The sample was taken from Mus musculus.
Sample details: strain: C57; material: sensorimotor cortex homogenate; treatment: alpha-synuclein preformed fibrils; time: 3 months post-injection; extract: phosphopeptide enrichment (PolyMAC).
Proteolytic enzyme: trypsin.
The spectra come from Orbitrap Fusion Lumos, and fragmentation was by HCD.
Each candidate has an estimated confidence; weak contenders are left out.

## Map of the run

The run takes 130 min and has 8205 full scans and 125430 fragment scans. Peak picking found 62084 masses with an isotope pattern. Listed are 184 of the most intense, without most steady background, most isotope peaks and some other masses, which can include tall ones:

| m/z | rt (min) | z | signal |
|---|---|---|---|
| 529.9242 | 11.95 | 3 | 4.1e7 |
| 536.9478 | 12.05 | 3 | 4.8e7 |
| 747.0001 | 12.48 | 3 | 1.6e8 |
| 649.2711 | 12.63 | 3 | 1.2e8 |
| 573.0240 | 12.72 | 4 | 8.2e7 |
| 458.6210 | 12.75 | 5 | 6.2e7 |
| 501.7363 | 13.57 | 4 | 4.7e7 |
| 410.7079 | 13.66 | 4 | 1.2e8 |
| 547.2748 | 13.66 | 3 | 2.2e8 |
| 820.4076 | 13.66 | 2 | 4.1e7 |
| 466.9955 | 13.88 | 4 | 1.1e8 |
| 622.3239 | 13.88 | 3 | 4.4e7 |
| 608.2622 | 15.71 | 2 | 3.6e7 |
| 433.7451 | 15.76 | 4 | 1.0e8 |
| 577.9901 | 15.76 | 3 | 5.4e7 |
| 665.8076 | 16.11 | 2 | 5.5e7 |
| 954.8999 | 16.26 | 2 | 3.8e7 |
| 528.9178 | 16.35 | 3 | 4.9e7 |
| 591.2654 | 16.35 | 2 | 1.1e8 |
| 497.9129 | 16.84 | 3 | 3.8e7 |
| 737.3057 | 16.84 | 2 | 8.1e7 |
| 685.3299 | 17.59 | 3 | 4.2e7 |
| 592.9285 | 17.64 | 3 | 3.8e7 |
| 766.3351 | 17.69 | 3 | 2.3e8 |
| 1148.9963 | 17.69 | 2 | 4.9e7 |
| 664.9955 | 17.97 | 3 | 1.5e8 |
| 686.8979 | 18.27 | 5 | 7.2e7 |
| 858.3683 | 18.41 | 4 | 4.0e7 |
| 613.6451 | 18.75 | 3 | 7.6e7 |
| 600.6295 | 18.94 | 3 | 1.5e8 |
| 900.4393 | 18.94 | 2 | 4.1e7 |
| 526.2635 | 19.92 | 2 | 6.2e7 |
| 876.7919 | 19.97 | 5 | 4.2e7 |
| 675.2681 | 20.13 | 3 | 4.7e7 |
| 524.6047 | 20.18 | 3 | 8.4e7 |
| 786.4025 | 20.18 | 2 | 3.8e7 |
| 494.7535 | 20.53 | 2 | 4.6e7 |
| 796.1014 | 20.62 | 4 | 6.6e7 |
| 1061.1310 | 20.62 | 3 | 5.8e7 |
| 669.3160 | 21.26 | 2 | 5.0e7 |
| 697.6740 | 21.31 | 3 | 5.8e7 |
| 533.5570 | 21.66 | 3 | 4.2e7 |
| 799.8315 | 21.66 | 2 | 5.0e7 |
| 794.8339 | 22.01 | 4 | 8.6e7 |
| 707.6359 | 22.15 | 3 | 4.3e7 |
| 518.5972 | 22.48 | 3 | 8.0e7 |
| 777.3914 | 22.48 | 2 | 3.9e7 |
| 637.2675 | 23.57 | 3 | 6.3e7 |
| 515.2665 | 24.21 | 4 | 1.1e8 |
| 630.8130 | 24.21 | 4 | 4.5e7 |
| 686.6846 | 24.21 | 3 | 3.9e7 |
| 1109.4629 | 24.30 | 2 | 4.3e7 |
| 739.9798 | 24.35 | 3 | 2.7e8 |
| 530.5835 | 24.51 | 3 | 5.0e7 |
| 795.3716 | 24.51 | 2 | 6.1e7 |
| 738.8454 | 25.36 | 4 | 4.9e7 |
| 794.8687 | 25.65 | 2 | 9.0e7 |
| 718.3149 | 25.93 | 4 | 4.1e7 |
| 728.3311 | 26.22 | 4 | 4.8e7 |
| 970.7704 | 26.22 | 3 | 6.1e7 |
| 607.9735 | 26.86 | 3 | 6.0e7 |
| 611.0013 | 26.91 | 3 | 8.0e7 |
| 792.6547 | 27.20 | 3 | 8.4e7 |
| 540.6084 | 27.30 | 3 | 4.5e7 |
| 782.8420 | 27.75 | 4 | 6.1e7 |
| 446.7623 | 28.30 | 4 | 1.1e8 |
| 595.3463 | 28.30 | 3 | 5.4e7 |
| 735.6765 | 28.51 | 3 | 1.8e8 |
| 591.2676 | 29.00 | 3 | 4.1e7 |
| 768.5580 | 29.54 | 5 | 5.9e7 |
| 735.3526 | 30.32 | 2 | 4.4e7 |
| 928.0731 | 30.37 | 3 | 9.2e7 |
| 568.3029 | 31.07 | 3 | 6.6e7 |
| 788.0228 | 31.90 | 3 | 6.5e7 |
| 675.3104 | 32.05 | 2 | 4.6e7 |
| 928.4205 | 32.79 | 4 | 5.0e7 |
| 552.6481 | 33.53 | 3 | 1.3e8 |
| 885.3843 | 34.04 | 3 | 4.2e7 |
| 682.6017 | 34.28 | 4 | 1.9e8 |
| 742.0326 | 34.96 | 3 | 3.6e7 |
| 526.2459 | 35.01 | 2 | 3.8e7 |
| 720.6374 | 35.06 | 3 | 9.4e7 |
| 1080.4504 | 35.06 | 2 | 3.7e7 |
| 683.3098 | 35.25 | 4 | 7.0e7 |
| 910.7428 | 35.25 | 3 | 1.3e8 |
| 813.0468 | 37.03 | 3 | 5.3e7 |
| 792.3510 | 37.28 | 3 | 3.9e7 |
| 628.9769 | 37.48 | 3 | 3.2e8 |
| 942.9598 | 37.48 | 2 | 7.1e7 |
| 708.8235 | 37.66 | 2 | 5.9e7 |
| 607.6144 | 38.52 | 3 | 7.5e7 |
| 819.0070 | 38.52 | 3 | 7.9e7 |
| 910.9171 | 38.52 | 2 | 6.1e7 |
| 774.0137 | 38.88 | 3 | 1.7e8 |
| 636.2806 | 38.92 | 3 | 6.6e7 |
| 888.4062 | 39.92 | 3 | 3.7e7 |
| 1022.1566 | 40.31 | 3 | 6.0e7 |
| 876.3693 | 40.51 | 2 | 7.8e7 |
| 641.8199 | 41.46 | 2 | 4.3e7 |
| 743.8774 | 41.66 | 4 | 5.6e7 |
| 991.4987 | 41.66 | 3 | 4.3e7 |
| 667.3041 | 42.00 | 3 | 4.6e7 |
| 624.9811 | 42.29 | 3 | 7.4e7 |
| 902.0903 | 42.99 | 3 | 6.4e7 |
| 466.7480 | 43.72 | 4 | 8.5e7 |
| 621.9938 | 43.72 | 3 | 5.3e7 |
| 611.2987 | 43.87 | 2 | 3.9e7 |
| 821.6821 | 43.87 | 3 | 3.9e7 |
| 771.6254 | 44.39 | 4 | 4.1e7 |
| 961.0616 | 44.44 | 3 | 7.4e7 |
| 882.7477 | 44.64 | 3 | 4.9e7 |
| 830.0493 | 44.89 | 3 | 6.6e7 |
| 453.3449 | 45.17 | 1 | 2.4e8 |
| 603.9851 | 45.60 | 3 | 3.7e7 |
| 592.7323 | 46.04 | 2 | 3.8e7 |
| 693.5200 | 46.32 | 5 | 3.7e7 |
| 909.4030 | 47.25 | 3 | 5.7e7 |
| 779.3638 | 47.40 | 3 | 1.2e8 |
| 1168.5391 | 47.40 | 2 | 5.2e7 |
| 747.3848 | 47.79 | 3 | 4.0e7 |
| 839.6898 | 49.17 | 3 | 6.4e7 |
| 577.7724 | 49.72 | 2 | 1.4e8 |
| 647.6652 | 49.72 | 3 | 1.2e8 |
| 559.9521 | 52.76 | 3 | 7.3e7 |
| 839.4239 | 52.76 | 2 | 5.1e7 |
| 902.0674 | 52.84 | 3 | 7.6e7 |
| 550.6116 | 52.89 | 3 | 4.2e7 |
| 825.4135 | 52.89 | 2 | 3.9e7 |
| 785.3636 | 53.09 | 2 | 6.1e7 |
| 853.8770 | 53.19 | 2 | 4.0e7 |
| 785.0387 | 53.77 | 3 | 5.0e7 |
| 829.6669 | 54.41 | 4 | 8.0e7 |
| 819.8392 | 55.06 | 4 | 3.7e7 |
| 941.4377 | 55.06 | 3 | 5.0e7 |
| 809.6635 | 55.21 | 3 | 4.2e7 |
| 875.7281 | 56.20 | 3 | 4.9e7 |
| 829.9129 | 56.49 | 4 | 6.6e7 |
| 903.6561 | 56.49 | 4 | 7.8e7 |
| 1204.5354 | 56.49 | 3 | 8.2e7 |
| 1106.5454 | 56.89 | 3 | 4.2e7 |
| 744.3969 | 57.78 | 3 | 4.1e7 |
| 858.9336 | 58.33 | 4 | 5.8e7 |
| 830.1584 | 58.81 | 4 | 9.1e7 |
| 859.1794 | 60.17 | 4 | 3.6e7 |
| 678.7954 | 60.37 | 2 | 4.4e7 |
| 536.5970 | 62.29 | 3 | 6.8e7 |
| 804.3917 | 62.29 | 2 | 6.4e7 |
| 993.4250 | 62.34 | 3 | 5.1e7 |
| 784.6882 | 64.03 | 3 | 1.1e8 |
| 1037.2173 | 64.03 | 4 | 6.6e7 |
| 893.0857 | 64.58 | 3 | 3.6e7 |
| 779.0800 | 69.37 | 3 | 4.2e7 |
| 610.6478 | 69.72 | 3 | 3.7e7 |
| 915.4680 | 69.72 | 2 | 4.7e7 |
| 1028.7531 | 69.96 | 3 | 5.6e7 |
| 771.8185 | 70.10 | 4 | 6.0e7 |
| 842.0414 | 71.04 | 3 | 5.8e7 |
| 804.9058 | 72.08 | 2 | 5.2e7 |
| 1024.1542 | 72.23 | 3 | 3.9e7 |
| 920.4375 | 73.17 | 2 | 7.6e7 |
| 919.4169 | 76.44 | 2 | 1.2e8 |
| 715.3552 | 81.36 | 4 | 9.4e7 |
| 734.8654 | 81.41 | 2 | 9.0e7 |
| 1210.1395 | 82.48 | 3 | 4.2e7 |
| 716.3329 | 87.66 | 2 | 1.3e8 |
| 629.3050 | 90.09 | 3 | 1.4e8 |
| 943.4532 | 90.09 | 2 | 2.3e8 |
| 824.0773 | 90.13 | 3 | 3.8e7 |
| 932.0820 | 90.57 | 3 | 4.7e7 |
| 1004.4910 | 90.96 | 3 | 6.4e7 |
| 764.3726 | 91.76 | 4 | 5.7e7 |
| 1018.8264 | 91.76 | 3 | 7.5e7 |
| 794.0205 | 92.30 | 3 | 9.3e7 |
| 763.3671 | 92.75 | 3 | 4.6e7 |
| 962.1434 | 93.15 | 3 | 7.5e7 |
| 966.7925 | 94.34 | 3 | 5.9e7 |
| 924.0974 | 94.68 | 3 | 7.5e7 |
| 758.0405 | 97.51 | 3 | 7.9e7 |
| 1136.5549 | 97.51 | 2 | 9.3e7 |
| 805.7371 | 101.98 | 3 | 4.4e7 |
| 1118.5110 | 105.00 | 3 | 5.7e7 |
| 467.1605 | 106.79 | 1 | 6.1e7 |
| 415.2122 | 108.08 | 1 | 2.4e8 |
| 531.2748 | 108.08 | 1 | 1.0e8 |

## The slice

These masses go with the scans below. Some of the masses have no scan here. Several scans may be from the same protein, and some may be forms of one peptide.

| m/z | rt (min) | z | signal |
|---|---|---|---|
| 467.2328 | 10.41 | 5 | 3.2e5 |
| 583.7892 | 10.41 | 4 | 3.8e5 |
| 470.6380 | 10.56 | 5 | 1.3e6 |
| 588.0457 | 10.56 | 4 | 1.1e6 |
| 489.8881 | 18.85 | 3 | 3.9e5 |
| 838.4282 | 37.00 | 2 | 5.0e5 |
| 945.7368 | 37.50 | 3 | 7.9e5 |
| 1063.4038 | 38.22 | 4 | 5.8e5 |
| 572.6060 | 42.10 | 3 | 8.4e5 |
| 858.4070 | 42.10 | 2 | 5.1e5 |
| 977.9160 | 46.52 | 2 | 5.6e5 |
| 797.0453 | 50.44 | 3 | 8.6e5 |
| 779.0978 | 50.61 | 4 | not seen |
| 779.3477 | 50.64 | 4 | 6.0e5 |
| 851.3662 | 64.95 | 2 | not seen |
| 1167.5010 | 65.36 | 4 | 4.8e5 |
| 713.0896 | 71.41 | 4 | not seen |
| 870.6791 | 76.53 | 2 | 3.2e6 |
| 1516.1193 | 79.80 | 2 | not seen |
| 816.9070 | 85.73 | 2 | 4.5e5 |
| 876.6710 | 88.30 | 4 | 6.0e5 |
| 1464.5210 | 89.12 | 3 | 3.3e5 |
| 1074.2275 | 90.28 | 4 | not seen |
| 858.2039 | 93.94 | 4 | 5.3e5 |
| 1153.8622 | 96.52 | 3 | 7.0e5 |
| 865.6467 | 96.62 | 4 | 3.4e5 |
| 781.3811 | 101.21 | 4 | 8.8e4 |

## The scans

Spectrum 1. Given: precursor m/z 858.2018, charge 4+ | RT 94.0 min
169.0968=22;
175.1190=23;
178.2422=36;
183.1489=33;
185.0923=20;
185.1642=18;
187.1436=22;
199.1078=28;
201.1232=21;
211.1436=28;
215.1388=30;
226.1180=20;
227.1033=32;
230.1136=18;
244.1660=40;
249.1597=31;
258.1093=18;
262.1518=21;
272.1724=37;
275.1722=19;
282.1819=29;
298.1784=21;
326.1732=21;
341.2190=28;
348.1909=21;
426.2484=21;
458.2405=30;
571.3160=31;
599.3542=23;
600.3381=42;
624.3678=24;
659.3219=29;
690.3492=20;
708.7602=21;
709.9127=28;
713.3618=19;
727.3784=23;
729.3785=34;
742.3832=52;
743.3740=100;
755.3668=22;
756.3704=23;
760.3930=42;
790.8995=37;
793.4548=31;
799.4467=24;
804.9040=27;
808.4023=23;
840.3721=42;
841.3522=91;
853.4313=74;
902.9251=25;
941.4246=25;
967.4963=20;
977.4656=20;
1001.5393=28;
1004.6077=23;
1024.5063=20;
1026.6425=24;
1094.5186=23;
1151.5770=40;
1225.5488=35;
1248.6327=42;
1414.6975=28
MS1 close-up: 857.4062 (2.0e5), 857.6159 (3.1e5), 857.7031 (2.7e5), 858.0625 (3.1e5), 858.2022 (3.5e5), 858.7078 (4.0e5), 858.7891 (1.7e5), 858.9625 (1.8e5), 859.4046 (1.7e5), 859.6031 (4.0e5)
Fragment annotation: 175.1190 [y1], 230.1136 [b2], 272.1724 [y2], 282.1819 [internal PLA], 599.3542 [internal PPPPPL], 624.3678 [b6], 659.3219 [y12-H3PO4++], 755.3668 [y6], 756.3704 [y14-H3PO4++], 804.9040 [y15-H3PO4++], 853.4313 [y16-H3PO4++], 941.4246 [y8], 1151.5770 [y10], 1248.6327 [y11], 1414.6975 [y13-H3PO4]
Ranking:
#1 TQPLALPPPPPPPLPLPPPPS(+79.97)PPLADEQPEPR [strong, 90%]
Protein: Choline kinase alpha (Chka, O54804)

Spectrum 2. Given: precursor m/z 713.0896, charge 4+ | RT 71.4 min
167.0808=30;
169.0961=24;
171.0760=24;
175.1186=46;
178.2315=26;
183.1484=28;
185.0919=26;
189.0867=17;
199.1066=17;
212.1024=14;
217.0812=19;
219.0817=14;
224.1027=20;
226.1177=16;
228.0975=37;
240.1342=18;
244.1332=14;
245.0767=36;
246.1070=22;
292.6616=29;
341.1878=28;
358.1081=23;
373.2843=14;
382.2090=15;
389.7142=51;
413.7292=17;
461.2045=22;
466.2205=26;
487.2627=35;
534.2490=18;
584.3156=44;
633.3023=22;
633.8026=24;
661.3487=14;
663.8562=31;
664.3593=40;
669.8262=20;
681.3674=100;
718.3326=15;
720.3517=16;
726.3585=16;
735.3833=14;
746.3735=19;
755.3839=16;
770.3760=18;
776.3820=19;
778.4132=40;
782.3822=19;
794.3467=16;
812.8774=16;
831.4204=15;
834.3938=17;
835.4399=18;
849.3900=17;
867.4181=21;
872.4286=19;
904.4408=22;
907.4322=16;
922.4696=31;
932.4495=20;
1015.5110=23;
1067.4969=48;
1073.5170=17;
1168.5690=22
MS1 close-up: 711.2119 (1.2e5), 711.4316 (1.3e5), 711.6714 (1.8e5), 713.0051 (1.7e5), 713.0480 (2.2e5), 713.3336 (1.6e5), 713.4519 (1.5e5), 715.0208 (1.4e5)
Fragment annotation: 175.1186 [y1], 226.1177 [internal GAP], 240.1342 [internal APA], 244.1332 [y5++], 292.6616 [y6++], 341.1878 [y7++], 389.7142 [y8++], 487.2627 [y5], 584.3156 [y6], 681.3674 [y7], 778.4132 [y8], 835.4399 [y9], 922.4696 [y10]
Ranking:
#1 S(+79.97)FSMQDLTTIRGDGAPAPSGPPPPGTGR selected as M+2 [weak, 60%]
#2 SFS(+79.97)MQDLTTIRGDGAPAPSGPPPPGTGR selected as M+2 [very weak, 25%]
These differ only in where the modification sits.
Protein: Receptor expression-enhancing protein 1 (Reep1, Q8BGH4), if the peptide is right

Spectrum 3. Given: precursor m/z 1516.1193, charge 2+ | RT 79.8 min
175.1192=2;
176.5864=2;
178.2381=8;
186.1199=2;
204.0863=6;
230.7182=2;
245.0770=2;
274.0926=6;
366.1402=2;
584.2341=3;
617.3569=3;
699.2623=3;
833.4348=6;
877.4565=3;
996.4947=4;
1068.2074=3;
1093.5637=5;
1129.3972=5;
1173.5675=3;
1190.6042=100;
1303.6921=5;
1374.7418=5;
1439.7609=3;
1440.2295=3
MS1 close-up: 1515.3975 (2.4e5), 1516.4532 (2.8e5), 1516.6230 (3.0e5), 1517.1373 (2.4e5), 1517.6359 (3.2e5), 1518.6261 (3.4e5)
Fragment annotation: 175.1192 [y1], 245.0770 [internal ED], 584.2341 [b7-H3PO4], 617.3569 [y5], 699.2623 [b8-H3PO4], 833.4348 [y7], 996.4947 [y8], 1093.5637 [y9], 1129.3972 [b12-H3PO4], 1173.5675 [y10-NH3], 1190.6042 [y10], 1303.6921 [y11], 1374.7418 [y12]
Ranking:
#1 AGAS(+79.97)EGEDEDDAADEDALPPYSELELSR [strong, 90%]
Protein: Immunoglobulin-like domain-containing receptor 2 (Ildr2, B5TVM2)

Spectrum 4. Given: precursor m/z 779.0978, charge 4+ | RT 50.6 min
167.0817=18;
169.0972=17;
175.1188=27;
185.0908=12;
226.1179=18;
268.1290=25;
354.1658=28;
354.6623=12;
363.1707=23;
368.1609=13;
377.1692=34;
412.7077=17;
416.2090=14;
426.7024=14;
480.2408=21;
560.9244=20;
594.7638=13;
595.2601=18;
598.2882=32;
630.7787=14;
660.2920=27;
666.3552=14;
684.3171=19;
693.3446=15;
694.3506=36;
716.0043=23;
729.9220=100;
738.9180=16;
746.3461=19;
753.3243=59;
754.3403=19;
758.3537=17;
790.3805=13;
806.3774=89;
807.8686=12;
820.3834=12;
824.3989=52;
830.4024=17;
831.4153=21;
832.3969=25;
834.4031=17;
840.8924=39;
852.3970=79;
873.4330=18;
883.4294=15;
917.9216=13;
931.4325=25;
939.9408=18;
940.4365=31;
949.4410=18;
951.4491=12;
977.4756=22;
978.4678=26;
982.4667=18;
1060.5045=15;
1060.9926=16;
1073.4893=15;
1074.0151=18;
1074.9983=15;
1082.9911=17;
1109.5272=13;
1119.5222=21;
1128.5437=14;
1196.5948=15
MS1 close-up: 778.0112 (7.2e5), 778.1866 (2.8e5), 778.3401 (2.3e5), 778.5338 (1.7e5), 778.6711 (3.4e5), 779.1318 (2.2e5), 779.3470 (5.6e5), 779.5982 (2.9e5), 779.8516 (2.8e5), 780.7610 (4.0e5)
Fragment annotation: 175.1188 [y1], 368.1609 [b7-H2O++], 377.1692 [b7++], 426.7024 [b8++], 598.2882 [y10++], 684.3171 [y12++], 753.3243 [b7], 806.3774 [y14++], 824.3989 [a8], 840.8924 [y15-H3PO4++], 852.3970 [b8], 931.4325 [b9-H2O], 939.9408 [y17-H3PO4++], 940.4365 [y17-H3PO4++ isotope], 949.4410 [b9], 1119.5222 [b11-H2O]
Ranking:
#1 EGTGRDHVPSTPTS(+79.97)PFGDSMESSTELRR [strong, 85%]
Protein: Microtubule cross-linking factor 1 (Mtcl1, Q3UHU5)

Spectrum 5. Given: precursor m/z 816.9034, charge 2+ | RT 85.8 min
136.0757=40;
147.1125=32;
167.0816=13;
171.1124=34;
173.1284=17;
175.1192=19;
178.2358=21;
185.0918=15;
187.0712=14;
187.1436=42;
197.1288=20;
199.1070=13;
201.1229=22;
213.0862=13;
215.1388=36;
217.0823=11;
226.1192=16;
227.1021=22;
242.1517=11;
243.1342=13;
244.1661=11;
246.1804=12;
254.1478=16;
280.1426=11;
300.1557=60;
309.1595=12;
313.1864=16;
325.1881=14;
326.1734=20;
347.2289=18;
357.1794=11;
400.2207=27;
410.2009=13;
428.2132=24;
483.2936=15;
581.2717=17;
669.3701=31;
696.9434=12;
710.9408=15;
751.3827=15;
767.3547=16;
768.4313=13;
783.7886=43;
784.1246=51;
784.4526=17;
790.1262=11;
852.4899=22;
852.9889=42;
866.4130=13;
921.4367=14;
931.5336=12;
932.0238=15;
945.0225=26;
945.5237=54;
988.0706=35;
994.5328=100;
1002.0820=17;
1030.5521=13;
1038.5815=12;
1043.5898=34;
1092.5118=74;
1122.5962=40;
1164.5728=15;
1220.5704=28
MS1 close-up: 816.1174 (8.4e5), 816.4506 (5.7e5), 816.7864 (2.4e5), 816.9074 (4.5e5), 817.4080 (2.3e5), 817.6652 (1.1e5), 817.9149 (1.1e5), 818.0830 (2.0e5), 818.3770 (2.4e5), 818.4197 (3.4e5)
Fragment annotation: 147.1125 [y1], 171.1124 [b2], 226.1192 [internal GAP], 242.1517 [internal LGA], 244.1661 [y2], 300.1557 [b3], 313.1864 [y3-H3PO4], 326.1734 [internal PEV], 357.1794 [internal GELG], 483.2936 [y5-H3PO4], 581.2717 [y5], 669.3701 [y6-H3PO4], 767.3547 [y6], 768.4313 [y7-H3PO4], 866.4130 [y7], 994.5328 [y9-H3PO4], 1092.5118 [y9], 1122.5962 [y11-H3PO4], 1220.5704 [y11]
Ranking:
#1 IGELGAPEVWGLS(+79.97)PK [very strong, 99%]
Protein: NKAP-like protein (Nkapl, Q5SZT7) (or a close relative)

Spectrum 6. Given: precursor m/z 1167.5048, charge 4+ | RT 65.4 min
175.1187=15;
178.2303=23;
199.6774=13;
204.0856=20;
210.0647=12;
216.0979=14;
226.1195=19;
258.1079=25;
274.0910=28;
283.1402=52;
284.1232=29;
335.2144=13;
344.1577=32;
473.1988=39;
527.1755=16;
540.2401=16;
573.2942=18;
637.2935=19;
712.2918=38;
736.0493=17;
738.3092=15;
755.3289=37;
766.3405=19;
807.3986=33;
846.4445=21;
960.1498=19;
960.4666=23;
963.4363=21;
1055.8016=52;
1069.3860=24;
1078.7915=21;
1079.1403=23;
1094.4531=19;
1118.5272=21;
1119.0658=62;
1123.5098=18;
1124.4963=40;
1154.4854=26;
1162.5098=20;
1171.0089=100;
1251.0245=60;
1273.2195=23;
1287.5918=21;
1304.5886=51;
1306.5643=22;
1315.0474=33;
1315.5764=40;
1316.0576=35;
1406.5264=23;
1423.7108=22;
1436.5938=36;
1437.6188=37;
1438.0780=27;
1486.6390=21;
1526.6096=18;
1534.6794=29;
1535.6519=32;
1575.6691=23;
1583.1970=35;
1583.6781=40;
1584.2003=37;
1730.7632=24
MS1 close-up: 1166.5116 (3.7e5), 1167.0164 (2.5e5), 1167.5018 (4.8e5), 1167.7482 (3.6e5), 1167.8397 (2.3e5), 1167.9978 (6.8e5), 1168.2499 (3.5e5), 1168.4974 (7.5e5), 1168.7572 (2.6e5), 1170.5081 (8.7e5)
Fragment annotation: 175.1187 [y1], 216.0979 [b2], 258.1079 [internal DAA], 283.1402 [internal PGQ], 284.1232 [internal EPG], 344.1577 [b3], 473.1988 [b4], 712.2918 [y11++], 738.3092 [b7-NH3], 755.3289 [b7], 963.4363 [y15++], 1055.8016 [y26+++], 1069.3860 [y8], 1154.4854 [y28+++], 1162.5098 [y19-NH3++], 1171.0089 [y19++], 1251.0245 [y20++], 1306.5643 [y21-NH3++], 1315.0474 [y21++], 1406.5264 [y11-NH3], 1436.5938 [y23++], 1534.6794 [y25++], 1583.1970 [y26++], 1730.7632 [y29-H3PO4++]
Ranking:
#1 TNQEPGQPDAAPES(+79.97)PPVGWQC(+57.02)PGC(+57.02)TFINKPTRPGC(+57.02)EMC(+57.02)C(+57.02)R [strong, 90%]
Protein: RanBP-type and C3HC4-type zinc finger-containing protein 1 (Rbck1, Q9WUB0)

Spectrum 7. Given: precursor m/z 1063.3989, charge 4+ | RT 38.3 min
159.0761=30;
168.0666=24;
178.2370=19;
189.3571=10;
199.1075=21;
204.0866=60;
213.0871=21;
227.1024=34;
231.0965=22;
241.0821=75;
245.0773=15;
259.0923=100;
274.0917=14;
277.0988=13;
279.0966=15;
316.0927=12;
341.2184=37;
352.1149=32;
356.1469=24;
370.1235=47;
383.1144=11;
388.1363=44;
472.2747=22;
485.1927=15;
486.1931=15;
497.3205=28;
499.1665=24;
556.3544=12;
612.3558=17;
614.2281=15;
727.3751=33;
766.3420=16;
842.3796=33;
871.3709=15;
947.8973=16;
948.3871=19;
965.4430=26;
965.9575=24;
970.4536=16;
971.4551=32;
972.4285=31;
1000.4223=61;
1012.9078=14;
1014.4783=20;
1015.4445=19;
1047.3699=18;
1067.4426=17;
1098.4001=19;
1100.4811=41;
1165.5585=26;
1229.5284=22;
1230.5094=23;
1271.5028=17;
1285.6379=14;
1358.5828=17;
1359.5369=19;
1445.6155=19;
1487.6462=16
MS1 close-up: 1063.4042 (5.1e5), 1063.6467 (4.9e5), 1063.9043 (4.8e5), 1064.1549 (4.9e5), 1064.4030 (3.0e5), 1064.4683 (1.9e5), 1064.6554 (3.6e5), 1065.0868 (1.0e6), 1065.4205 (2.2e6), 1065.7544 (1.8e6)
Fragment annotation: 159.0761 [b2], 341.2184 [y3], 356.1469 [internal EEP], 370.1235 [internal EEE-H2O], 388.1363 [internal EEE], 485.1927 [b6-H3PO4], 497.3205 [y4], 612.3558 [y5], 614.2281 [internal PEEEE], 727.3751 [y6], 871.3709 [b9-H3PO4], 971.4551 [y8], 1000.4223 [b10-H3PO4], 1098.4001 [b10], 1100.4811 [y9], 1229.5284 [y10], 1358.5828 [y11]
Ranking:
#1 SAAGS(+79.97)EKEEEPEEEEEEEEEYDEEEEEEDDDRPPK [moderate, 80%]
#2 S(+79.97)AAGSEKEEEPEEEEEEEEEYDEEEEEEDDDRPPK [very weak, 10%]
These differ only in where the modification sits.
Protein: Transcription elongation factor SPT5 (Supt5h, O55201)

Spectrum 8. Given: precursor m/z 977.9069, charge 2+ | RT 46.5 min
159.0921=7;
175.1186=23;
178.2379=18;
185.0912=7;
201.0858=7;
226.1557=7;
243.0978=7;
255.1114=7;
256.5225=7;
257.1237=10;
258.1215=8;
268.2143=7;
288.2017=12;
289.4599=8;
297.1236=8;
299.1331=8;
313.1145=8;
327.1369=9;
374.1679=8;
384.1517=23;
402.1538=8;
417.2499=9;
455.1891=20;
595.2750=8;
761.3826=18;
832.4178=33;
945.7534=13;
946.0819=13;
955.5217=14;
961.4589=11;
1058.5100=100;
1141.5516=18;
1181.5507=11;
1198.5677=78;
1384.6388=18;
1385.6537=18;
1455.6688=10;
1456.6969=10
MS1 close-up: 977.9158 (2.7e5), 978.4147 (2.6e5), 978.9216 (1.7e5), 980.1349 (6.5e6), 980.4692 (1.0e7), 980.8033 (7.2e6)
Fragment annotation: 159.0921 [imm(W)], 175.1186 [y1], 201.0858 [internal EA], 257.1237 [internal GGAA], 258.1215 [internal AW], 288.2017 [y2], 313.1145 [b4-H2O], 384.1517 [b5-H2O], 417.2499 [y3], 455.1891 [b6-H2O], 761.3826 [y6], 832.4178 [y7], 961.4589 [y8], 1058.5100 [y9], 1141.5516 [y10-H3PO4], 1198.5677 [y11-H3PO4], 1384.6388 [y12-H3PO4], 1385.6537 [y12-H3PO4 isotope], 1455.6688 [y13-H3PO4]
Ranking:
#1 SEGGAAWGT(+79.97)PEASQEELR [strong, 90%]
Protein: Striated muscle-specific serine/threonine-protein kinase (Speg, Q62407)

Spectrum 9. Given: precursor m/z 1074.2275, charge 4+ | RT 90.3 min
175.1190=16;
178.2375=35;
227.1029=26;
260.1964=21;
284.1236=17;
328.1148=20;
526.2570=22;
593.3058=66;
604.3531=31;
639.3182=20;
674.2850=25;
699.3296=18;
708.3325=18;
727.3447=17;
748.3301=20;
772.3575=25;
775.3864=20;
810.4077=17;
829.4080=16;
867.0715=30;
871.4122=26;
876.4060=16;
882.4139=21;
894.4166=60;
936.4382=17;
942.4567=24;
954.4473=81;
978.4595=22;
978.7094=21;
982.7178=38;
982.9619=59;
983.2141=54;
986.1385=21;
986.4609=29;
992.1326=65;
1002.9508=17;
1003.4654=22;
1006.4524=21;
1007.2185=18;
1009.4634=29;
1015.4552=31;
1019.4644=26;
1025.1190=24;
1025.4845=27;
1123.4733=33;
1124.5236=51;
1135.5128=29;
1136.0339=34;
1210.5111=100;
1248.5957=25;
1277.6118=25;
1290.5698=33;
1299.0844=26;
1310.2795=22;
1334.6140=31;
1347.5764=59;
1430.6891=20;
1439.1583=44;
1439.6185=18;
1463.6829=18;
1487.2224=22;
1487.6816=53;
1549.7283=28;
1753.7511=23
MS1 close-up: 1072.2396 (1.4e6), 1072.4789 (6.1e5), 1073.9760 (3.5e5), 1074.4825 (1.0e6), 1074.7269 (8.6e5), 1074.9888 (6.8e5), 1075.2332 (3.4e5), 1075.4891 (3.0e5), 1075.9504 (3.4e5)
Fragment annotation: 175.1190 [y1], 328.1148 [internal PDD], 593.3058 [y5], 674.2850 [y11++], 708.3325 [y6], 810.4077 [b9-NH3], 876.4060 [y7-H2O], 894.4166 [y7], 942.4567 [b10], 1123.4733 [y9], 1135.5128 [y18++], 1210.5111 [y10], 1290.5698 [y21-NH3++], 1299.0844 [y21++], 1347.5764 [y11]
Ranking:
#1 GLPSAGSKEDVT(+79.97)PPLS(+79.97)PDDLKYIEEFHSNDWDYASPR selected as M+1 [strong, 85%]
Protein: Microtubule cross-linking factor 1 (Mtcl1, Q3UHU5)

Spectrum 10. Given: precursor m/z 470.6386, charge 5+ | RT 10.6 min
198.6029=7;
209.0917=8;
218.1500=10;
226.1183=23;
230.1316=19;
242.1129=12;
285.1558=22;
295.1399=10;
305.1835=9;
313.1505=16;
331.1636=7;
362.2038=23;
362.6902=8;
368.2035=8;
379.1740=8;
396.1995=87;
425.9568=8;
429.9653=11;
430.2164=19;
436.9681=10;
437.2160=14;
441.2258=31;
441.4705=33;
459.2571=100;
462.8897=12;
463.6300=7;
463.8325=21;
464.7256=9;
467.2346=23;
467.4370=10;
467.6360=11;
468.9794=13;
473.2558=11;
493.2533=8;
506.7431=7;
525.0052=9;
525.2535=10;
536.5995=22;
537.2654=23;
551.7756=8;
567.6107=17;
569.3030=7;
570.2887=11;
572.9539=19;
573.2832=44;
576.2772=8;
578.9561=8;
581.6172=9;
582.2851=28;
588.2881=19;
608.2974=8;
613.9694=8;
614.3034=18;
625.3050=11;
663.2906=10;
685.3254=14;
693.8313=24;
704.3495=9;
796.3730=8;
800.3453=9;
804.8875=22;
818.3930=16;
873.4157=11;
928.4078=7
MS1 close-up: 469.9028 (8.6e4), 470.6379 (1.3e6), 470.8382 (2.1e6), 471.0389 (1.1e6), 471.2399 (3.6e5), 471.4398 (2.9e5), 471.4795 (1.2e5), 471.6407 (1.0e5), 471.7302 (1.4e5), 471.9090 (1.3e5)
Fragment annotation: 198.6029 [b3-NH3++], 218.1500 [y2], 226.1183 [internal PQ], 230.1316 [y5++], 242.1129 [internal PGS], 285.1558 [y6-H2O++], 305.1835 [y3], 313.1505 [internal PGSA], 362.2038 [y4], 362.6902 [y7++], 396.1995 [b3-NH3], 459.2571 [y5], 462.8897 [y13+++], 467.2346 [precursor-NH3^5], 467.4370 [precursor-NH3^5 isotope], 467.6360 [precursor-NH3^5 2nd isotope], 473.2558 [b9-H2O++], 493.2533 [b4-NH3], 569.3030 [y6-H2O], 570.2887 [y6-NH3], 581.6172 [y17+++], 588.2881 [b16+++], 613.9694 [y18+++], 663.2906 [internal PQQHGD], 693.8313 [y13++], 704.3495 [b7-NH3], 804.8875 [b15-NH3++], 818.3930 [b8-NH3], 873.4157 [b16-NH3++]
Ranking:
#1 QQRPPGGNKPQQHGDHQPGSAK [strong, 90%]
Protein: CBP80/20-dependent translation initiation factor (Ctif, Q6PEE2)

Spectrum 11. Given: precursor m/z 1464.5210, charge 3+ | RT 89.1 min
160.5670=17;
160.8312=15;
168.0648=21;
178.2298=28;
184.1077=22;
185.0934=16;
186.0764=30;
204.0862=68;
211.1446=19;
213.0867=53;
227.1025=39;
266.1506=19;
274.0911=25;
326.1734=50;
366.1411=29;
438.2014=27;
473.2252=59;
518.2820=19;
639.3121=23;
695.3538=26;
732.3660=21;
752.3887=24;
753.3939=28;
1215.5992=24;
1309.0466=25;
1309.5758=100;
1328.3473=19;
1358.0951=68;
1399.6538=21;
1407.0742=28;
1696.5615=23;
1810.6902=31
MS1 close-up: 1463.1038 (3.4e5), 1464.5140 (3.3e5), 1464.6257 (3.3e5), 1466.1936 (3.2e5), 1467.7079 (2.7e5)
Fragment annotation: -
Ranking: unassigned

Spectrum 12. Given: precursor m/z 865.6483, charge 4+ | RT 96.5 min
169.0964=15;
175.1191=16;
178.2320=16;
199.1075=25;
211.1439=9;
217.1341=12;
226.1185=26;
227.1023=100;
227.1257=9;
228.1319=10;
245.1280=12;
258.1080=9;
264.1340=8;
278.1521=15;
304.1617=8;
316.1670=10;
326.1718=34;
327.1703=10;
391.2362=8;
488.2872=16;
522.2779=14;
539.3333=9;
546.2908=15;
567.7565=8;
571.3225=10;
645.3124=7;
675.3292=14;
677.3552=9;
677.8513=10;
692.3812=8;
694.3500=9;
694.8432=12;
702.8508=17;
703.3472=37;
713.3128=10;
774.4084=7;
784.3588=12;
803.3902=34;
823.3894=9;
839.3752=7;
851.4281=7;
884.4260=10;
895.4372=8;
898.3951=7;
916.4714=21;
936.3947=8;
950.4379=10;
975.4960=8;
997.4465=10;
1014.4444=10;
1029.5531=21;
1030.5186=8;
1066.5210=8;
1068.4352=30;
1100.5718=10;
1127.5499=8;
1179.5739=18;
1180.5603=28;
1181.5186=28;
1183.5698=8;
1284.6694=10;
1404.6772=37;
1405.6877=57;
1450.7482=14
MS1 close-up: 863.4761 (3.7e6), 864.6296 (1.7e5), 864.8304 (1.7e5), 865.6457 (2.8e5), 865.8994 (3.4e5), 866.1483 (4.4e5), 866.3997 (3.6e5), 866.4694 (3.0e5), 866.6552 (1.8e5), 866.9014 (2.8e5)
Fragment annotation: 175.1191 [y1], 228.1319 [internal GGL], 304.1617 [y2], 316.1670 [internal PFA], 546.2908 [y4], 675.3292 [y5], 677.3552 [y12-H3PO4++], 677.8513 [y12-H3PO4++ isotope], 774.4084 [y14-H3PO4++], 784.3588 [b18++], 803.3902 [y6], 823.3894 [y14++], 916.4714 [y7], 1029.5531 [y8], 1068.4352 [b13], 1181.5186 [b14], 1284.6694 [y11], 1450.7482 [y13-H3PO4]
Ranking:
#1 SGHLGSGEGGN(+0.98)GGLPFAAC(+57.02)SPPS(+79.97)PSALIQELEER [strong, 90%]
Protein: Leucine zipper putative tumor suppressor 3 (Lzts3, A2AHG0)

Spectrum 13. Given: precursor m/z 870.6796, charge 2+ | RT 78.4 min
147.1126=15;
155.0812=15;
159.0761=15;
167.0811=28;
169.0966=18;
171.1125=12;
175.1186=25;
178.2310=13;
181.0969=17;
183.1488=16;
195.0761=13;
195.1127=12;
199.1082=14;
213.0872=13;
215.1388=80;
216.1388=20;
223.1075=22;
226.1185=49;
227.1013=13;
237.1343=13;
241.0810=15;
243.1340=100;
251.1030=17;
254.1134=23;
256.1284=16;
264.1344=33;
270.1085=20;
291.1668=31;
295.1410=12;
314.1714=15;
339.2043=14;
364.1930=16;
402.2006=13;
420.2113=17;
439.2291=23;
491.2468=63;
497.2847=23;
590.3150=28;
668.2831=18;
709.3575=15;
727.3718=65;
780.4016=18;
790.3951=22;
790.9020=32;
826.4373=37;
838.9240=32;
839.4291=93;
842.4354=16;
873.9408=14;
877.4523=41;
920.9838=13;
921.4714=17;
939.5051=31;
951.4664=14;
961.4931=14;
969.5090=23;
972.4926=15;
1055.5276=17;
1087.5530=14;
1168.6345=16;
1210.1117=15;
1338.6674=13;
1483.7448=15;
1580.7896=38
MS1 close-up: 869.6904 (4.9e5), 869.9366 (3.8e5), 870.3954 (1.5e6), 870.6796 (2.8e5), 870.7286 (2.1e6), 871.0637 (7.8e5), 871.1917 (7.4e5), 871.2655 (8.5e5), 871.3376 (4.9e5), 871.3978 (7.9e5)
Fragment annotation: -
Ranking: unassigned

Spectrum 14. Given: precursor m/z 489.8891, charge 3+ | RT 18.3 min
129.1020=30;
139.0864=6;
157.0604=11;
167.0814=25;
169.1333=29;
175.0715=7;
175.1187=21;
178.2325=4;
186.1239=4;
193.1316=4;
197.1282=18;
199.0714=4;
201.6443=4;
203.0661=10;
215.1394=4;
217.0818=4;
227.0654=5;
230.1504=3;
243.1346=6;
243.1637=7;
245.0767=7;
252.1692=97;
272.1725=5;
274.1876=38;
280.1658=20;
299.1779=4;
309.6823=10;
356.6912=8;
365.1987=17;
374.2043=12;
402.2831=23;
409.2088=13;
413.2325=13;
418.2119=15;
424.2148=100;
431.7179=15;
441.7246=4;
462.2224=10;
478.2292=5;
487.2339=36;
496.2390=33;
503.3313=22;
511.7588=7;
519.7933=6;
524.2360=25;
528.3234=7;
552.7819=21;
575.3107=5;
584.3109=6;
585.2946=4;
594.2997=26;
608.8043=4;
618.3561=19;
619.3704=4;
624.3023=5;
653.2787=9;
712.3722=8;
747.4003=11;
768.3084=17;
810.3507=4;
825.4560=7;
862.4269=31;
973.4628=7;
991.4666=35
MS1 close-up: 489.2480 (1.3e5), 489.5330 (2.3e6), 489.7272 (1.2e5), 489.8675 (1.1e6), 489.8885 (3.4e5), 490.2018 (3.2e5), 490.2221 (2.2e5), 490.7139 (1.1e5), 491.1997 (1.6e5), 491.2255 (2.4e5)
Fragment annotation: 175.0715 [a2], 175.1187 [y1], 203.0661 [b2], 299.1779 [y5-H3PO4++], 356.6912 [y6-H3PO4++], 413.2325 [y7-H3PO4++], 462.2224 [y7++], 511.7588 [y8++], 519.7933 [y9-H3PO4++], 528.3234 [y4], 584.3109 [y10-H3PO4++], 712.3722 [y6-H3PO4], 810.3507 [y6], 825.4560 [y7-H3PO4]
Ranking:
#1 SDENVLDS(+79.97)PKQR [strong, 90%]
Protein: Bridge-like lipid transfer protein family member 1 (Bltp1, A2AAE1)

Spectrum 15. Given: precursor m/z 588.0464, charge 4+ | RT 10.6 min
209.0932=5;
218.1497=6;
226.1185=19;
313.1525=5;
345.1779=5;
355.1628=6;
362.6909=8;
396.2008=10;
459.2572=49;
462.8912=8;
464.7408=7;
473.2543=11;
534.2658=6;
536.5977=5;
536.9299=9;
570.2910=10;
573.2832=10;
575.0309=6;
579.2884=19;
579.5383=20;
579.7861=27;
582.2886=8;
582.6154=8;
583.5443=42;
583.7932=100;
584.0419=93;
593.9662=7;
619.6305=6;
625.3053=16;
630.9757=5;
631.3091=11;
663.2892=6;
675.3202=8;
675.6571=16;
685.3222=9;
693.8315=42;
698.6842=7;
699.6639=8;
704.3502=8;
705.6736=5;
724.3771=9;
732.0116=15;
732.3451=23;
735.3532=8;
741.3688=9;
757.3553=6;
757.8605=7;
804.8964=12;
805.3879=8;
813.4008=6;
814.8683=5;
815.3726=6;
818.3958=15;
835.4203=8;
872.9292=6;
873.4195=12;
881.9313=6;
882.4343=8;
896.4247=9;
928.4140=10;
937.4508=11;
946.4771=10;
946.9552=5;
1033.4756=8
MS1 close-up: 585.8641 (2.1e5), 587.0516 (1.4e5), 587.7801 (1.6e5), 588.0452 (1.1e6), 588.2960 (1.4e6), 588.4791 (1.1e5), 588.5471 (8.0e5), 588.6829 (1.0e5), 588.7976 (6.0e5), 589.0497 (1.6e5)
Same neutral mass as scan 10, at another charge and at about the same time. Shared peaks include that scan's y2, y5, y7++, y13++ and y13+++.
Fragment annotation: 218.1497 [y2], 226.1185 [internal PQ], 313.1525 [internal PGSA], 345.1779 [y4-NH3], 362.6909 [y7++], 396.2008 [b3-NH3], 459.2572 [y5], 462.8912 [y13+++], 473.2543 [b9-H2O++], 570.2910 [y6-NH3], 583.5443 [precursor-H2O++++], 583.7932 [precursor-NH3++++], 584.0419 [precursor-NH3++++ isotope], 630.9757 [b17+++], 631.3091 [b17+++ isotope], 663.2892 [internal PQQHGD], 685.3222 [y13-NH3++], 693.8315 [y13++], 704.3502 [b7-NH3], 724.3771 [y7], 813.4008 [b15++], 818.3958 [b8-NH3], 835.4203 [b8], 872.9292 [b16-H2O++], 873.4195 [b16-NH3++], 881.9313 [b16++], 882.4343 [b16++ isotope], 896.4247 [y9], 937.4508 [b17-NH3++], 1033.4756 [y10]
Ranking:
#1 QQRPPGGNKPQQHGDHQPGSAK [strong, 90%]
Protein: CBP80/20-dependent translation initiation factor (Ctif, Q6PEE2)

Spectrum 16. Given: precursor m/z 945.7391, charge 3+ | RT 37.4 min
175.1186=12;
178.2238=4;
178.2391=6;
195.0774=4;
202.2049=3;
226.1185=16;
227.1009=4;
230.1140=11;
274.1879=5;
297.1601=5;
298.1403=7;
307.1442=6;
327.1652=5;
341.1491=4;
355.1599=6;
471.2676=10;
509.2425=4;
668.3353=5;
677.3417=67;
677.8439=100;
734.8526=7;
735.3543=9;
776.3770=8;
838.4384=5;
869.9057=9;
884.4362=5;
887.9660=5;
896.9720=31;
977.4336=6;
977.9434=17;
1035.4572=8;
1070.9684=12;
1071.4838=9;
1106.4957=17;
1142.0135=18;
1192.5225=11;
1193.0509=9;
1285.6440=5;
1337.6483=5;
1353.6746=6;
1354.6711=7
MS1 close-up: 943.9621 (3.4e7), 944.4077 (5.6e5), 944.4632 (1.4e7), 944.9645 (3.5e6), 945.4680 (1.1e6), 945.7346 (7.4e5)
Fragment annotation: 175.1186 [y1], 226.1185 [b3], 298.1403 [internal PAE], 327.1652 [a4], 355.1599 [b4], 471.2676 [y5], 668.3353 [y12-H2O++], 677.3417 [y12++], 677.8439 [y12++ isotope], 734.8526 [y13++], 735.3543 [y13++ isotope], 776.3770 [y14-H3PO4++], 977.4336 [y18-H3PO4++], 1353.6746 [y12], 1354.6711 [y12 isotope]
Ranking:
#1 GPAETAAADSEADT(+79.97)DPEEERIEAGPAR [moderate, 75%]
#2 GPAETAAADS(+79.97)EADTDPEEERIEAGPAR [very weak, 15%]
These differ only in where the modification sits.
Protein: F-box only protein 31 (Fbxo31, Q3TQF0)

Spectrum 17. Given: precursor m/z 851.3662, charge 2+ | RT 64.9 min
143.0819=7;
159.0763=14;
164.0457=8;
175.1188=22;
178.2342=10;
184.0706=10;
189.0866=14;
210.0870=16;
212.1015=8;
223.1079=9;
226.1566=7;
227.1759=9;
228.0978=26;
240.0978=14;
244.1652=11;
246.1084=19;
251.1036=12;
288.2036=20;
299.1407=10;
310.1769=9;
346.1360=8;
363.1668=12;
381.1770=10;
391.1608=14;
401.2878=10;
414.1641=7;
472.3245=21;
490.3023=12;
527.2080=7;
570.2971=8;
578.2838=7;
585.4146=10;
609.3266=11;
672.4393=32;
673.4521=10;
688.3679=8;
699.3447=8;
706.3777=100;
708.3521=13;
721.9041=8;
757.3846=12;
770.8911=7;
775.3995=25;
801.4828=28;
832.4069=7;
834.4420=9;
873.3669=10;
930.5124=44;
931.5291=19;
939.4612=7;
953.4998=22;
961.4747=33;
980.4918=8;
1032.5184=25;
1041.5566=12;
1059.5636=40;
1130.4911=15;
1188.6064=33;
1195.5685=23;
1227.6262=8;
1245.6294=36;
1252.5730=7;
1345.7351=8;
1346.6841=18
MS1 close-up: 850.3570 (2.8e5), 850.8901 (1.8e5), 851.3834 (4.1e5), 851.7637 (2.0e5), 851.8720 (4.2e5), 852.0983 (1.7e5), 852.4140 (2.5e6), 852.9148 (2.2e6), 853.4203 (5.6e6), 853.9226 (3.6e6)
Fragment annotation: 159.0763 [b2], 228.0978 [b3-H2O], 246.1084 [b3], 310.1769 [y2], 391.1608 [b4-H2O], 414.1641 [internal SYY], 609.3266 [y5], 688.3679 [y6-H2O], 706.3777 [y6], 775.3995 [y7-H3PO4], 873.3669 [y7], 961.4747 [y8-H3PO4], 1032.5184 [y9-H3PO4], 1130.4911 [y9], 1195.5685 [y10-H3PO4]
Ranking:
#1 SASYYAWS(+79.97)PPTTYK [very strong, 99%]
Protein: Immunoglobulin-like domain-containing receptor 2 (Ildr2, B5TVM2)

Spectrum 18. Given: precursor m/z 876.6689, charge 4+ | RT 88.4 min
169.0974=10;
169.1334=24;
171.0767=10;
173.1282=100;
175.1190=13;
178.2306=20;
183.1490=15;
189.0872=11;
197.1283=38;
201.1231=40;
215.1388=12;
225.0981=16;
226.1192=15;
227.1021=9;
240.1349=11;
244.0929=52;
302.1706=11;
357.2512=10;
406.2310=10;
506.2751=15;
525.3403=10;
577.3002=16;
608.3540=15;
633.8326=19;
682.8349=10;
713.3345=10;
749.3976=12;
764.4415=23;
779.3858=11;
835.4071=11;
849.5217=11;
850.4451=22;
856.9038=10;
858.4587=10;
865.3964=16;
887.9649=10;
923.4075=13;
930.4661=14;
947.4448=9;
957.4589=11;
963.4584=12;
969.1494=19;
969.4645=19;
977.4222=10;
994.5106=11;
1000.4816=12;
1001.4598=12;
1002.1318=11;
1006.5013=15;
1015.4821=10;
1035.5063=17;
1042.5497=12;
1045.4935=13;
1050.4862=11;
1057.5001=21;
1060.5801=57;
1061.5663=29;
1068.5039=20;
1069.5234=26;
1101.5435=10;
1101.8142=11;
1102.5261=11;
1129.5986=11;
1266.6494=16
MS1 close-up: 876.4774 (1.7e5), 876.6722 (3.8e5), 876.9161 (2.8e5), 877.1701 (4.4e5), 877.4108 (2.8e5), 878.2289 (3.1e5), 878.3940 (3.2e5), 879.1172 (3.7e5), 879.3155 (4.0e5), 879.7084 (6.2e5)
Fragment annotation: 173.1282 [a2], 175.1190 [y1], 201.1231 [b2], 240.1349 [internal AAP], 302.1706 [b3], 506.2751 [y4], 577.3002 [y5], 633.8326 [y12-H3PO4++], 749.3976 [y7], 850.4451 [y8], 1001.4598 [y27+++], 1060.5801 [y10], 1129.5986 [y11-H3PO4], 1266.6494 [y12-H3PO4]
Ranking:
#1 SLTSLDTALAELRDN(+0.98)HSQADHS(+79.97)PLTTAAPFSR [weak, 45%]
#2 SLTSLDTALAELRDNHSQADHS(+79.97)PLTTAAPFSR selected as M+1 [very weak, 30%]
#3 SLTSLDTALAELRDNHSQ(+0.98)ADHS(+79.97)PLTTAAPFSR [very weak, 10%]
A deamidated peptide is hard to tell from a heavier isotope of the unmodified one.
Protein: SH3 domain-binding protein 1 (Sh3bp1, P55194)

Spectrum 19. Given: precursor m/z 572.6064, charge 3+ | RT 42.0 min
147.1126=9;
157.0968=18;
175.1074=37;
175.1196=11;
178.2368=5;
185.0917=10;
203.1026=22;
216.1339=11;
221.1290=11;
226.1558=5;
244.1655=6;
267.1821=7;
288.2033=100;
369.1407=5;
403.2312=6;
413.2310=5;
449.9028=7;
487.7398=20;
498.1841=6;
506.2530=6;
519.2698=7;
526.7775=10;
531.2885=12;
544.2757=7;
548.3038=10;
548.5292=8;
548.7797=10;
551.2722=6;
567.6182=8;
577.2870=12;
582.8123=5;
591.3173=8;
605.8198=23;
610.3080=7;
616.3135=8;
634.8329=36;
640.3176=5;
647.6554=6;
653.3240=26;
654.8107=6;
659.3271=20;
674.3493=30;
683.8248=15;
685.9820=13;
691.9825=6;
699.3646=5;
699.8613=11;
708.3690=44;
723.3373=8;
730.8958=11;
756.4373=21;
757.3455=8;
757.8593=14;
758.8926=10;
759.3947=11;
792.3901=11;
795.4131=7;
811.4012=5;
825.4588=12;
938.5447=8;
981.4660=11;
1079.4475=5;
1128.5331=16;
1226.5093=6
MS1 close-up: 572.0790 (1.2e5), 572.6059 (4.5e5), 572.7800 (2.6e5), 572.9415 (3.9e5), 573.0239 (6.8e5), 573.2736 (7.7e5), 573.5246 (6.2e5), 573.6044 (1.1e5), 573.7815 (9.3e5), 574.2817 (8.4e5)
Fragment annotation: 175.1074 [a2], 175.1196 [y1], 185.0917 [b2-H2O], 203.1026 [b2], 226.1558 [internal PK], 288.2033 [y2], 403.2312 [y3], 413.2310 [y7-H3PO4++], 531.2885 [y4], 544.2757 [b10-H3PO4++], 591.3173 [y10-H3PO4++], 634.8329 [y11-H3PO4++], 683.8248 [y11++], 708.3690 [y12-H3PO4++], 756.4373 [y6], 758.8926 [y13-H3PO4++], 759.3947 [y13-H3PO4++ isotope], 825.4588 [y7-H3PO4], 938.5447 [y8-H3PO4]
Ranking:
#1 TTFSENLS(+79.97)PKQDIR [very strong, 99%]
Protein: Bridge-like lipid transfer protein family member 1 (Bltp1, A2AAE1)

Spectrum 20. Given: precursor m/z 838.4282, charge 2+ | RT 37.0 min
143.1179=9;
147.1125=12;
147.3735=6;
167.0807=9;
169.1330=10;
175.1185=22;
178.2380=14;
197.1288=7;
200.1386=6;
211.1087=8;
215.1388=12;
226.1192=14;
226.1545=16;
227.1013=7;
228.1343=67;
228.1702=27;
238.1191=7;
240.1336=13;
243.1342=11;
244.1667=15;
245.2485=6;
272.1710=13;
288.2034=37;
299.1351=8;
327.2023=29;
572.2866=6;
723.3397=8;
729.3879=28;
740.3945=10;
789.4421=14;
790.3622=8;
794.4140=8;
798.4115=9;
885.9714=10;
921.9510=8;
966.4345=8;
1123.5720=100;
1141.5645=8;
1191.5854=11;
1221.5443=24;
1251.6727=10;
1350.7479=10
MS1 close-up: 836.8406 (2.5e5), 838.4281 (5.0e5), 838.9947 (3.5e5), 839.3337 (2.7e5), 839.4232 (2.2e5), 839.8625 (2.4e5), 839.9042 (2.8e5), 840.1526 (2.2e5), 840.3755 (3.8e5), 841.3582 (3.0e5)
Fragment annotation: 175.1185 [y1], 200.1386 [a2], 211.1087 [b2-NH3], 226.1545 [internal KP], 227.1013 [internal PE], 228.1343 [b2], 228.1702 [internal VK], 288.2034 [y2], 327.2023 [b3], 729.3879 [y6], 789.4421 [precursor-H3PO4++], 798.4115 [y7-H3PO4], 1123.5720 [y10-H3PO4], 1221.5443 [y10], 1251.6727 [y11-H3PO4], 1350.7479 [y12-H3PO4]
Ranking:
#1 VQVKPEVS(+79.97)PTQDIR [very strong, 99%]
Protein: RanBP-type and C3HC4-type zinc finger-containing protein 1 (Rbck1, Q9WUB0)

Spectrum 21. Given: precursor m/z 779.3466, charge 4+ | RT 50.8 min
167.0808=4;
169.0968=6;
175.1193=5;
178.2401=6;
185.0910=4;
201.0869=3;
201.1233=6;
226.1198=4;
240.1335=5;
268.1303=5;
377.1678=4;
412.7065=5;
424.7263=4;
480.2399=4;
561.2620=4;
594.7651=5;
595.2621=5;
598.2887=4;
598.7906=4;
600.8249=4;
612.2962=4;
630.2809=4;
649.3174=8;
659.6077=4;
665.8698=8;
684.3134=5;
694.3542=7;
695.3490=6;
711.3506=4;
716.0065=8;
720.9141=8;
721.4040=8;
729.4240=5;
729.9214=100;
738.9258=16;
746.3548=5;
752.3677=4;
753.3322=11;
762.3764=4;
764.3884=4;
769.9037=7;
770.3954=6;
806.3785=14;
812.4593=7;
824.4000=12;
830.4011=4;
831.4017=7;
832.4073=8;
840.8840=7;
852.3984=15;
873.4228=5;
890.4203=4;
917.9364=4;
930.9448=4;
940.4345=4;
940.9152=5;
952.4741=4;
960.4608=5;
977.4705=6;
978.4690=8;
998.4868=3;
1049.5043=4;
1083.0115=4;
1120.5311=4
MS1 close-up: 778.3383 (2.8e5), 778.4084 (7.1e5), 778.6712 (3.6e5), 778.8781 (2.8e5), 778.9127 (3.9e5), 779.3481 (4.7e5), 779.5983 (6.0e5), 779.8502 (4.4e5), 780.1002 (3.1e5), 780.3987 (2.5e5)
Fragment annotation: 175.1193 [y1], 377.1678 [b7++], 424.7263 [y7++], 480.2399 [y8-H2O++], 598.2887 [y10++], 598.7906 [y10++ isotope], 659.6077 [y17+++], 684.3134 [y12++], 753.3322 [b7], 806.3785 [y14++], 824.4000 [a8], 840.8840 [y15-H3PO4++], 852.3984 [b8], 960.4608 [y8-NH3]
Ranking:
#1 EGTGRDHVPSTPTS(+79.97)PFGDSMESSTELRR selected as M+1 [moderate, 75%]
#2 EGTGRDHVPST(+79.97)PTSPFGDSMESSTELRR selected as M+1 [very weak, 5%]
These differ only in where the modification sits.
Protein: Microtubule cross-linking factor 1 (Mtcl1, Q3UHU5)

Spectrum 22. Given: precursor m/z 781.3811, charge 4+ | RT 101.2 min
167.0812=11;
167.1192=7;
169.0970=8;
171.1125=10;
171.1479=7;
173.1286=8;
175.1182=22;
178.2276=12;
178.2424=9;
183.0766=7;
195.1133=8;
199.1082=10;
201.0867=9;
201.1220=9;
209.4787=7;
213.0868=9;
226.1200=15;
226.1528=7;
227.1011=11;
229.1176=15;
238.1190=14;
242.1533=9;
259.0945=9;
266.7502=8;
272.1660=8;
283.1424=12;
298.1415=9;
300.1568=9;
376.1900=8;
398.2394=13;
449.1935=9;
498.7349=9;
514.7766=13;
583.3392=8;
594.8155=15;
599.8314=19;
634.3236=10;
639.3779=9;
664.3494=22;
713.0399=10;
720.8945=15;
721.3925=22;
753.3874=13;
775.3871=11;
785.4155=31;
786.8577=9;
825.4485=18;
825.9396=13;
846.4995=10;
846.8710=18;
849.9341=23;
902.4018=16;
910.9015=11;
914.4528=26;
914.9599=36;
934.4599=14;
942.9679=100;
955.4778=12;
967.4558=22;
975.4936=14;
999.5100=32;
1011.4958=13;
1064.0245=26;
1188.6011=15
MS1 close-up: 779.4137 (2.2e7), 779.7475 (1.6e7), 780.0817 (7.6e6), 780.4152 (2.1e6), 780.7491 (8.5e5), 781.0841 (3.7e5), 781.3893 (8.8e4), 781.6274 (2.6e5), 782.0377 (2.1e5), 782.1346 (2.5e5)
Fragment annotation: 175.1182 [y1], 298.1415 [internal PEA], 300.1568 [internal ELG], 514.7766 [y9++], 599.8314 [y11++], 664.3494 [y12++], 720.8945 [y13++], 721.3925 [y13++ isotope], 785.4155 [y14++], 849.9341 [y15++], 914.4528 [y16++], 914.9599 [y16++ isotope], 934.4599 [y17-NH3++], 942.9679 [y17++], 999.5100 [y18++], 1064.0245 [y19++]
Ranking:
#1 TS(+79.97)PTPSVFVELGEEELEAVTARPEAVER [weak, 50%]
#2 TSPT(+79.97)PSVFVELGEEELEAVTARPEAVER [very weak, 25%]
#3 TSPTPS(+79.97)VFVELGEEELEAVTARPEAVER [very weak, 10%]
#4 T(+79.97)SPTPSVFVELGEEELEAVTARPEAVER [very weak, 5%]
These differ only in where the modification sits.
Protein: Bcl-2-like protein 13 (Bcl2l13, P59017)

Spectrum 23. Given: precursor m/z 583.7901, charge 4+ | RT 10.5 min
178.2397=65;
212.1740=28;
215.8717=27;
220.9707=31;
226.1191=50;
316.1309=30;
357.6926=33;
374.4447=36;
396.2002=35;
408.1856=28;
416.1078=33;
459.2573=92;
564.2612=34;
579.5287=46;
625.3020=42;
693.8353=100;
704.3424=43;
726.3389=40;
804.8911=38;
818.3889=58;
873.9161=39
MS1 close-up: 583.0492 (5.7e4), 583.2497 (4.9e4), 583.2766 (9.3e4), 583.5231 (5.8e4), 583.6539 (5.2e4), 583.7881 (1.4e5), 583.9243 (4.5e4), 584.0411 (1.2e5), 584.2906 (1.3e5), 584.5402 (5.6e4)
Against scan 15, this peptide measures about 17.03 Da lighter. Recurring here: that scan's y5 and y13++. Moved by the same mass, divided by the ion's charge: that scan's b8 to 818.3889, b15++ to 804.8911, b17+++ to 625.3020.
Fragment annotation: 226.1191 [internal PQ], 396.2002 [b3], 459.2573 [y5], 579.5287 [precursor-NH3++++], 625.3020 [b17+++], 693.8353 [y13++], 704.3424 [b7], 804.8911 [b15++], 818.3889 [b8]
Ranking:
#1 (-17.03)-QQRPPGGNKPQQHGDHQPGSAK [strong, 90%]
Protein: CBP80/20-dependent translation initiation factor (Ctif, Q6PEE2)

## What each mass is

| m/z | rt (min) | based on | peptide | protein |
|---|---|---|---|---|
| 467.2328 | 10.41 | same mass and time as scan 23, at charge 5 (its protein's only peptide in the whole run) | (-17.03)-QQRPPGGNKPQQHGDHQPGSAK | Ctif (rests on one peptide) |
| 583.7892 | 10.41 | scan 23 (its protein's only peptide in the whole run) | (-17.03)-QQRPPGGNKPQQHGDHQPGSAK | Ctif (rests on one peptide) |
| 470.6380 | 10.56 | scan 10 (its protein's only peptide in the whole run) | QQRPPGGNKPQQHGDHQPGSAK | Ctif (rests on one peptide) |
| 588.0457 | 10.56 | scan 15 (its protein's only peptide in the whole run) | QQRPPGGNKPQQHGDHQPGSAK | Ctif (rests on one peptide) |
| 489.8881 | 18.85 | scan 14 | SDENVLDS(+79.97)PKQR | Bltp1 |
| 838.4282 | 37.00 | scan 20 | VQVKPEVS(+79.97)PTQDIR | Rbck1 |
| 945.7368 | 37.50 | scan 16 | GPAETAAADSEADT(+79.97)DPEEERIEAGPAR (site uncertain) | Fbxo31 |
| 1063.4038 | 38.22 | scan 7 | SAAGS(+79.97)EKEEEPEEEEEEEEEYDEEEEEEDDDRPPK (site uncertain) | Supt5h |
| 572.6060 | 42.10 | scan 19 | TTFSENLS(+79.97)PKQDIR | Bltp1 |
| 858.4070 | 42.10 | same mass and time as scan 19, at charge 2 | TTFSENLS(+79.97)PKQDIR | Bltp1 |
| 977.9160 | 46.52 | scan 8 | SEGGAAWGT(+79.97)PEASQEELR | Speg |
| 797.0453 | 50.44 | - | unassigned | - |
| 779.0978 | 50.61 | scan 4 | EGTGRDHVPSTPTS(+79.97)PFGDSMESSTELRR | Mtcl1 |
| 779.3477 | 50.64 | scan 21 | EGTGRDHVPSTPTS(+79.97)PFGDSMESSTELRR selected as M+1 (site uncertain) | Mtcl1 |
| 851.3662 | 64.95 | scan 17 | SASYYAWS(+79.97)PPTTYK | Ildr2 |
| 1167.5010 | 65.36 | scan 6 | TNQEPGQPDAAPES(+79.97)PPVGWQC(+57.02)PGC(+57.02)TFINKPTRPGC(+57.02)EMC(+57.02)C(+57.02)R | Rbck1 |
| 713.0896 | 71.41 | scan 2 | S(+79.97)FSMQDLTTIRGDGAPAPSGPPPPGTGR selected as M+2 (uncertain) | Reep1, if the peptide is right |
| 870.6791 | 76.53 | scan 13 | unassigned | - |
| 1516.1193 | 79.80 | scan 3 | AGAS(+79.97)EGEDEDDAADEDALPPYSELELSR | Ildr2 |
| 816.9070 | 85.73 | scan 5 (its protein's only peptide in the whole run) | IGELGAPEVWGLS(+79.97)PK | Nkapl (or a close relative) (rests on one peptide) |
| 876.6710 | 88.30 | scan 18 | SLTSLDTALAELRDN(+0.98)HSQADHS(+79.97)PLTTAAPFSR (uncertain) | Sh3bp1 |
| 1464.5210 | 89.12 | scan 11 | unassigned | - |
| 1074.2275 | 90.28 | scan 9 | GLPSAGSKEDVT(+79.97)PPLS(+79.97)PDDLKYIEEFHSNDWDYASPR selected as M+1 | Mtcl1 |
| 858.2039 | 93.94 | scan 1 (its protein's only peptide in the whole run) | TQPLALPPPPPPPLPLPPPPS(+79.97)PPLADEQPEPR | Chka (rests on one peptide) |
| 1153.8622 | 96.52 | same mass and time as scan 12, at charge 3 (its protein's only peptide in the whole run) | SGHLGSGEGGN(+0.98)GGLPFAAC(+57.02)SPPS(+79.97)PSALIQELEER | Lzts3 (rests on one peptide) |
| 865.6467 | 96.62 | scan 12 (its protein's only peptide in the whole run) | SGHLGSGEGGN(+0.98)GGLPFAAC(+57.02)SPPS(+79.97)PSALIQELEER | Lzts3 (rests on one peptide) |
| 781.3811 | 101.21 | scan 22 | TS(+79.97)PTPSVFVELGEEELEAVTARPEAVER (site uncertain) | Bcl2l13 |

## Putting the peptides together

- Scans 3 and 17: 2 peptides of Immunoglobulin-like domain-containing receptor 2 (Ildr2, B5TVM2). These scans cover residues 577-618 of its 661 residues.
- Scans 4, 9 and 21: 2 peptides of Microtubule cross-linking factor 1 (Mtcl1, Q3UHU5). These scans cover residues 601-628 and 1392-1428 of its 1945 residues.
- Scans 6 and 20: 2 peptides of RanBP-type and C3HC4-type zinc finger-containing protein 1 (Rbck1, Q9WUB0). These scans cover residues 43-56 and 177-216 of its 508 residues.
- Scans 14 and 19: 2 peptides of Bridge-like lipid transfer protein family member 1 (Bltp1, A2AAE1). These scans cover residues 1348-1359 and 1674-1687 of its 5005 residues.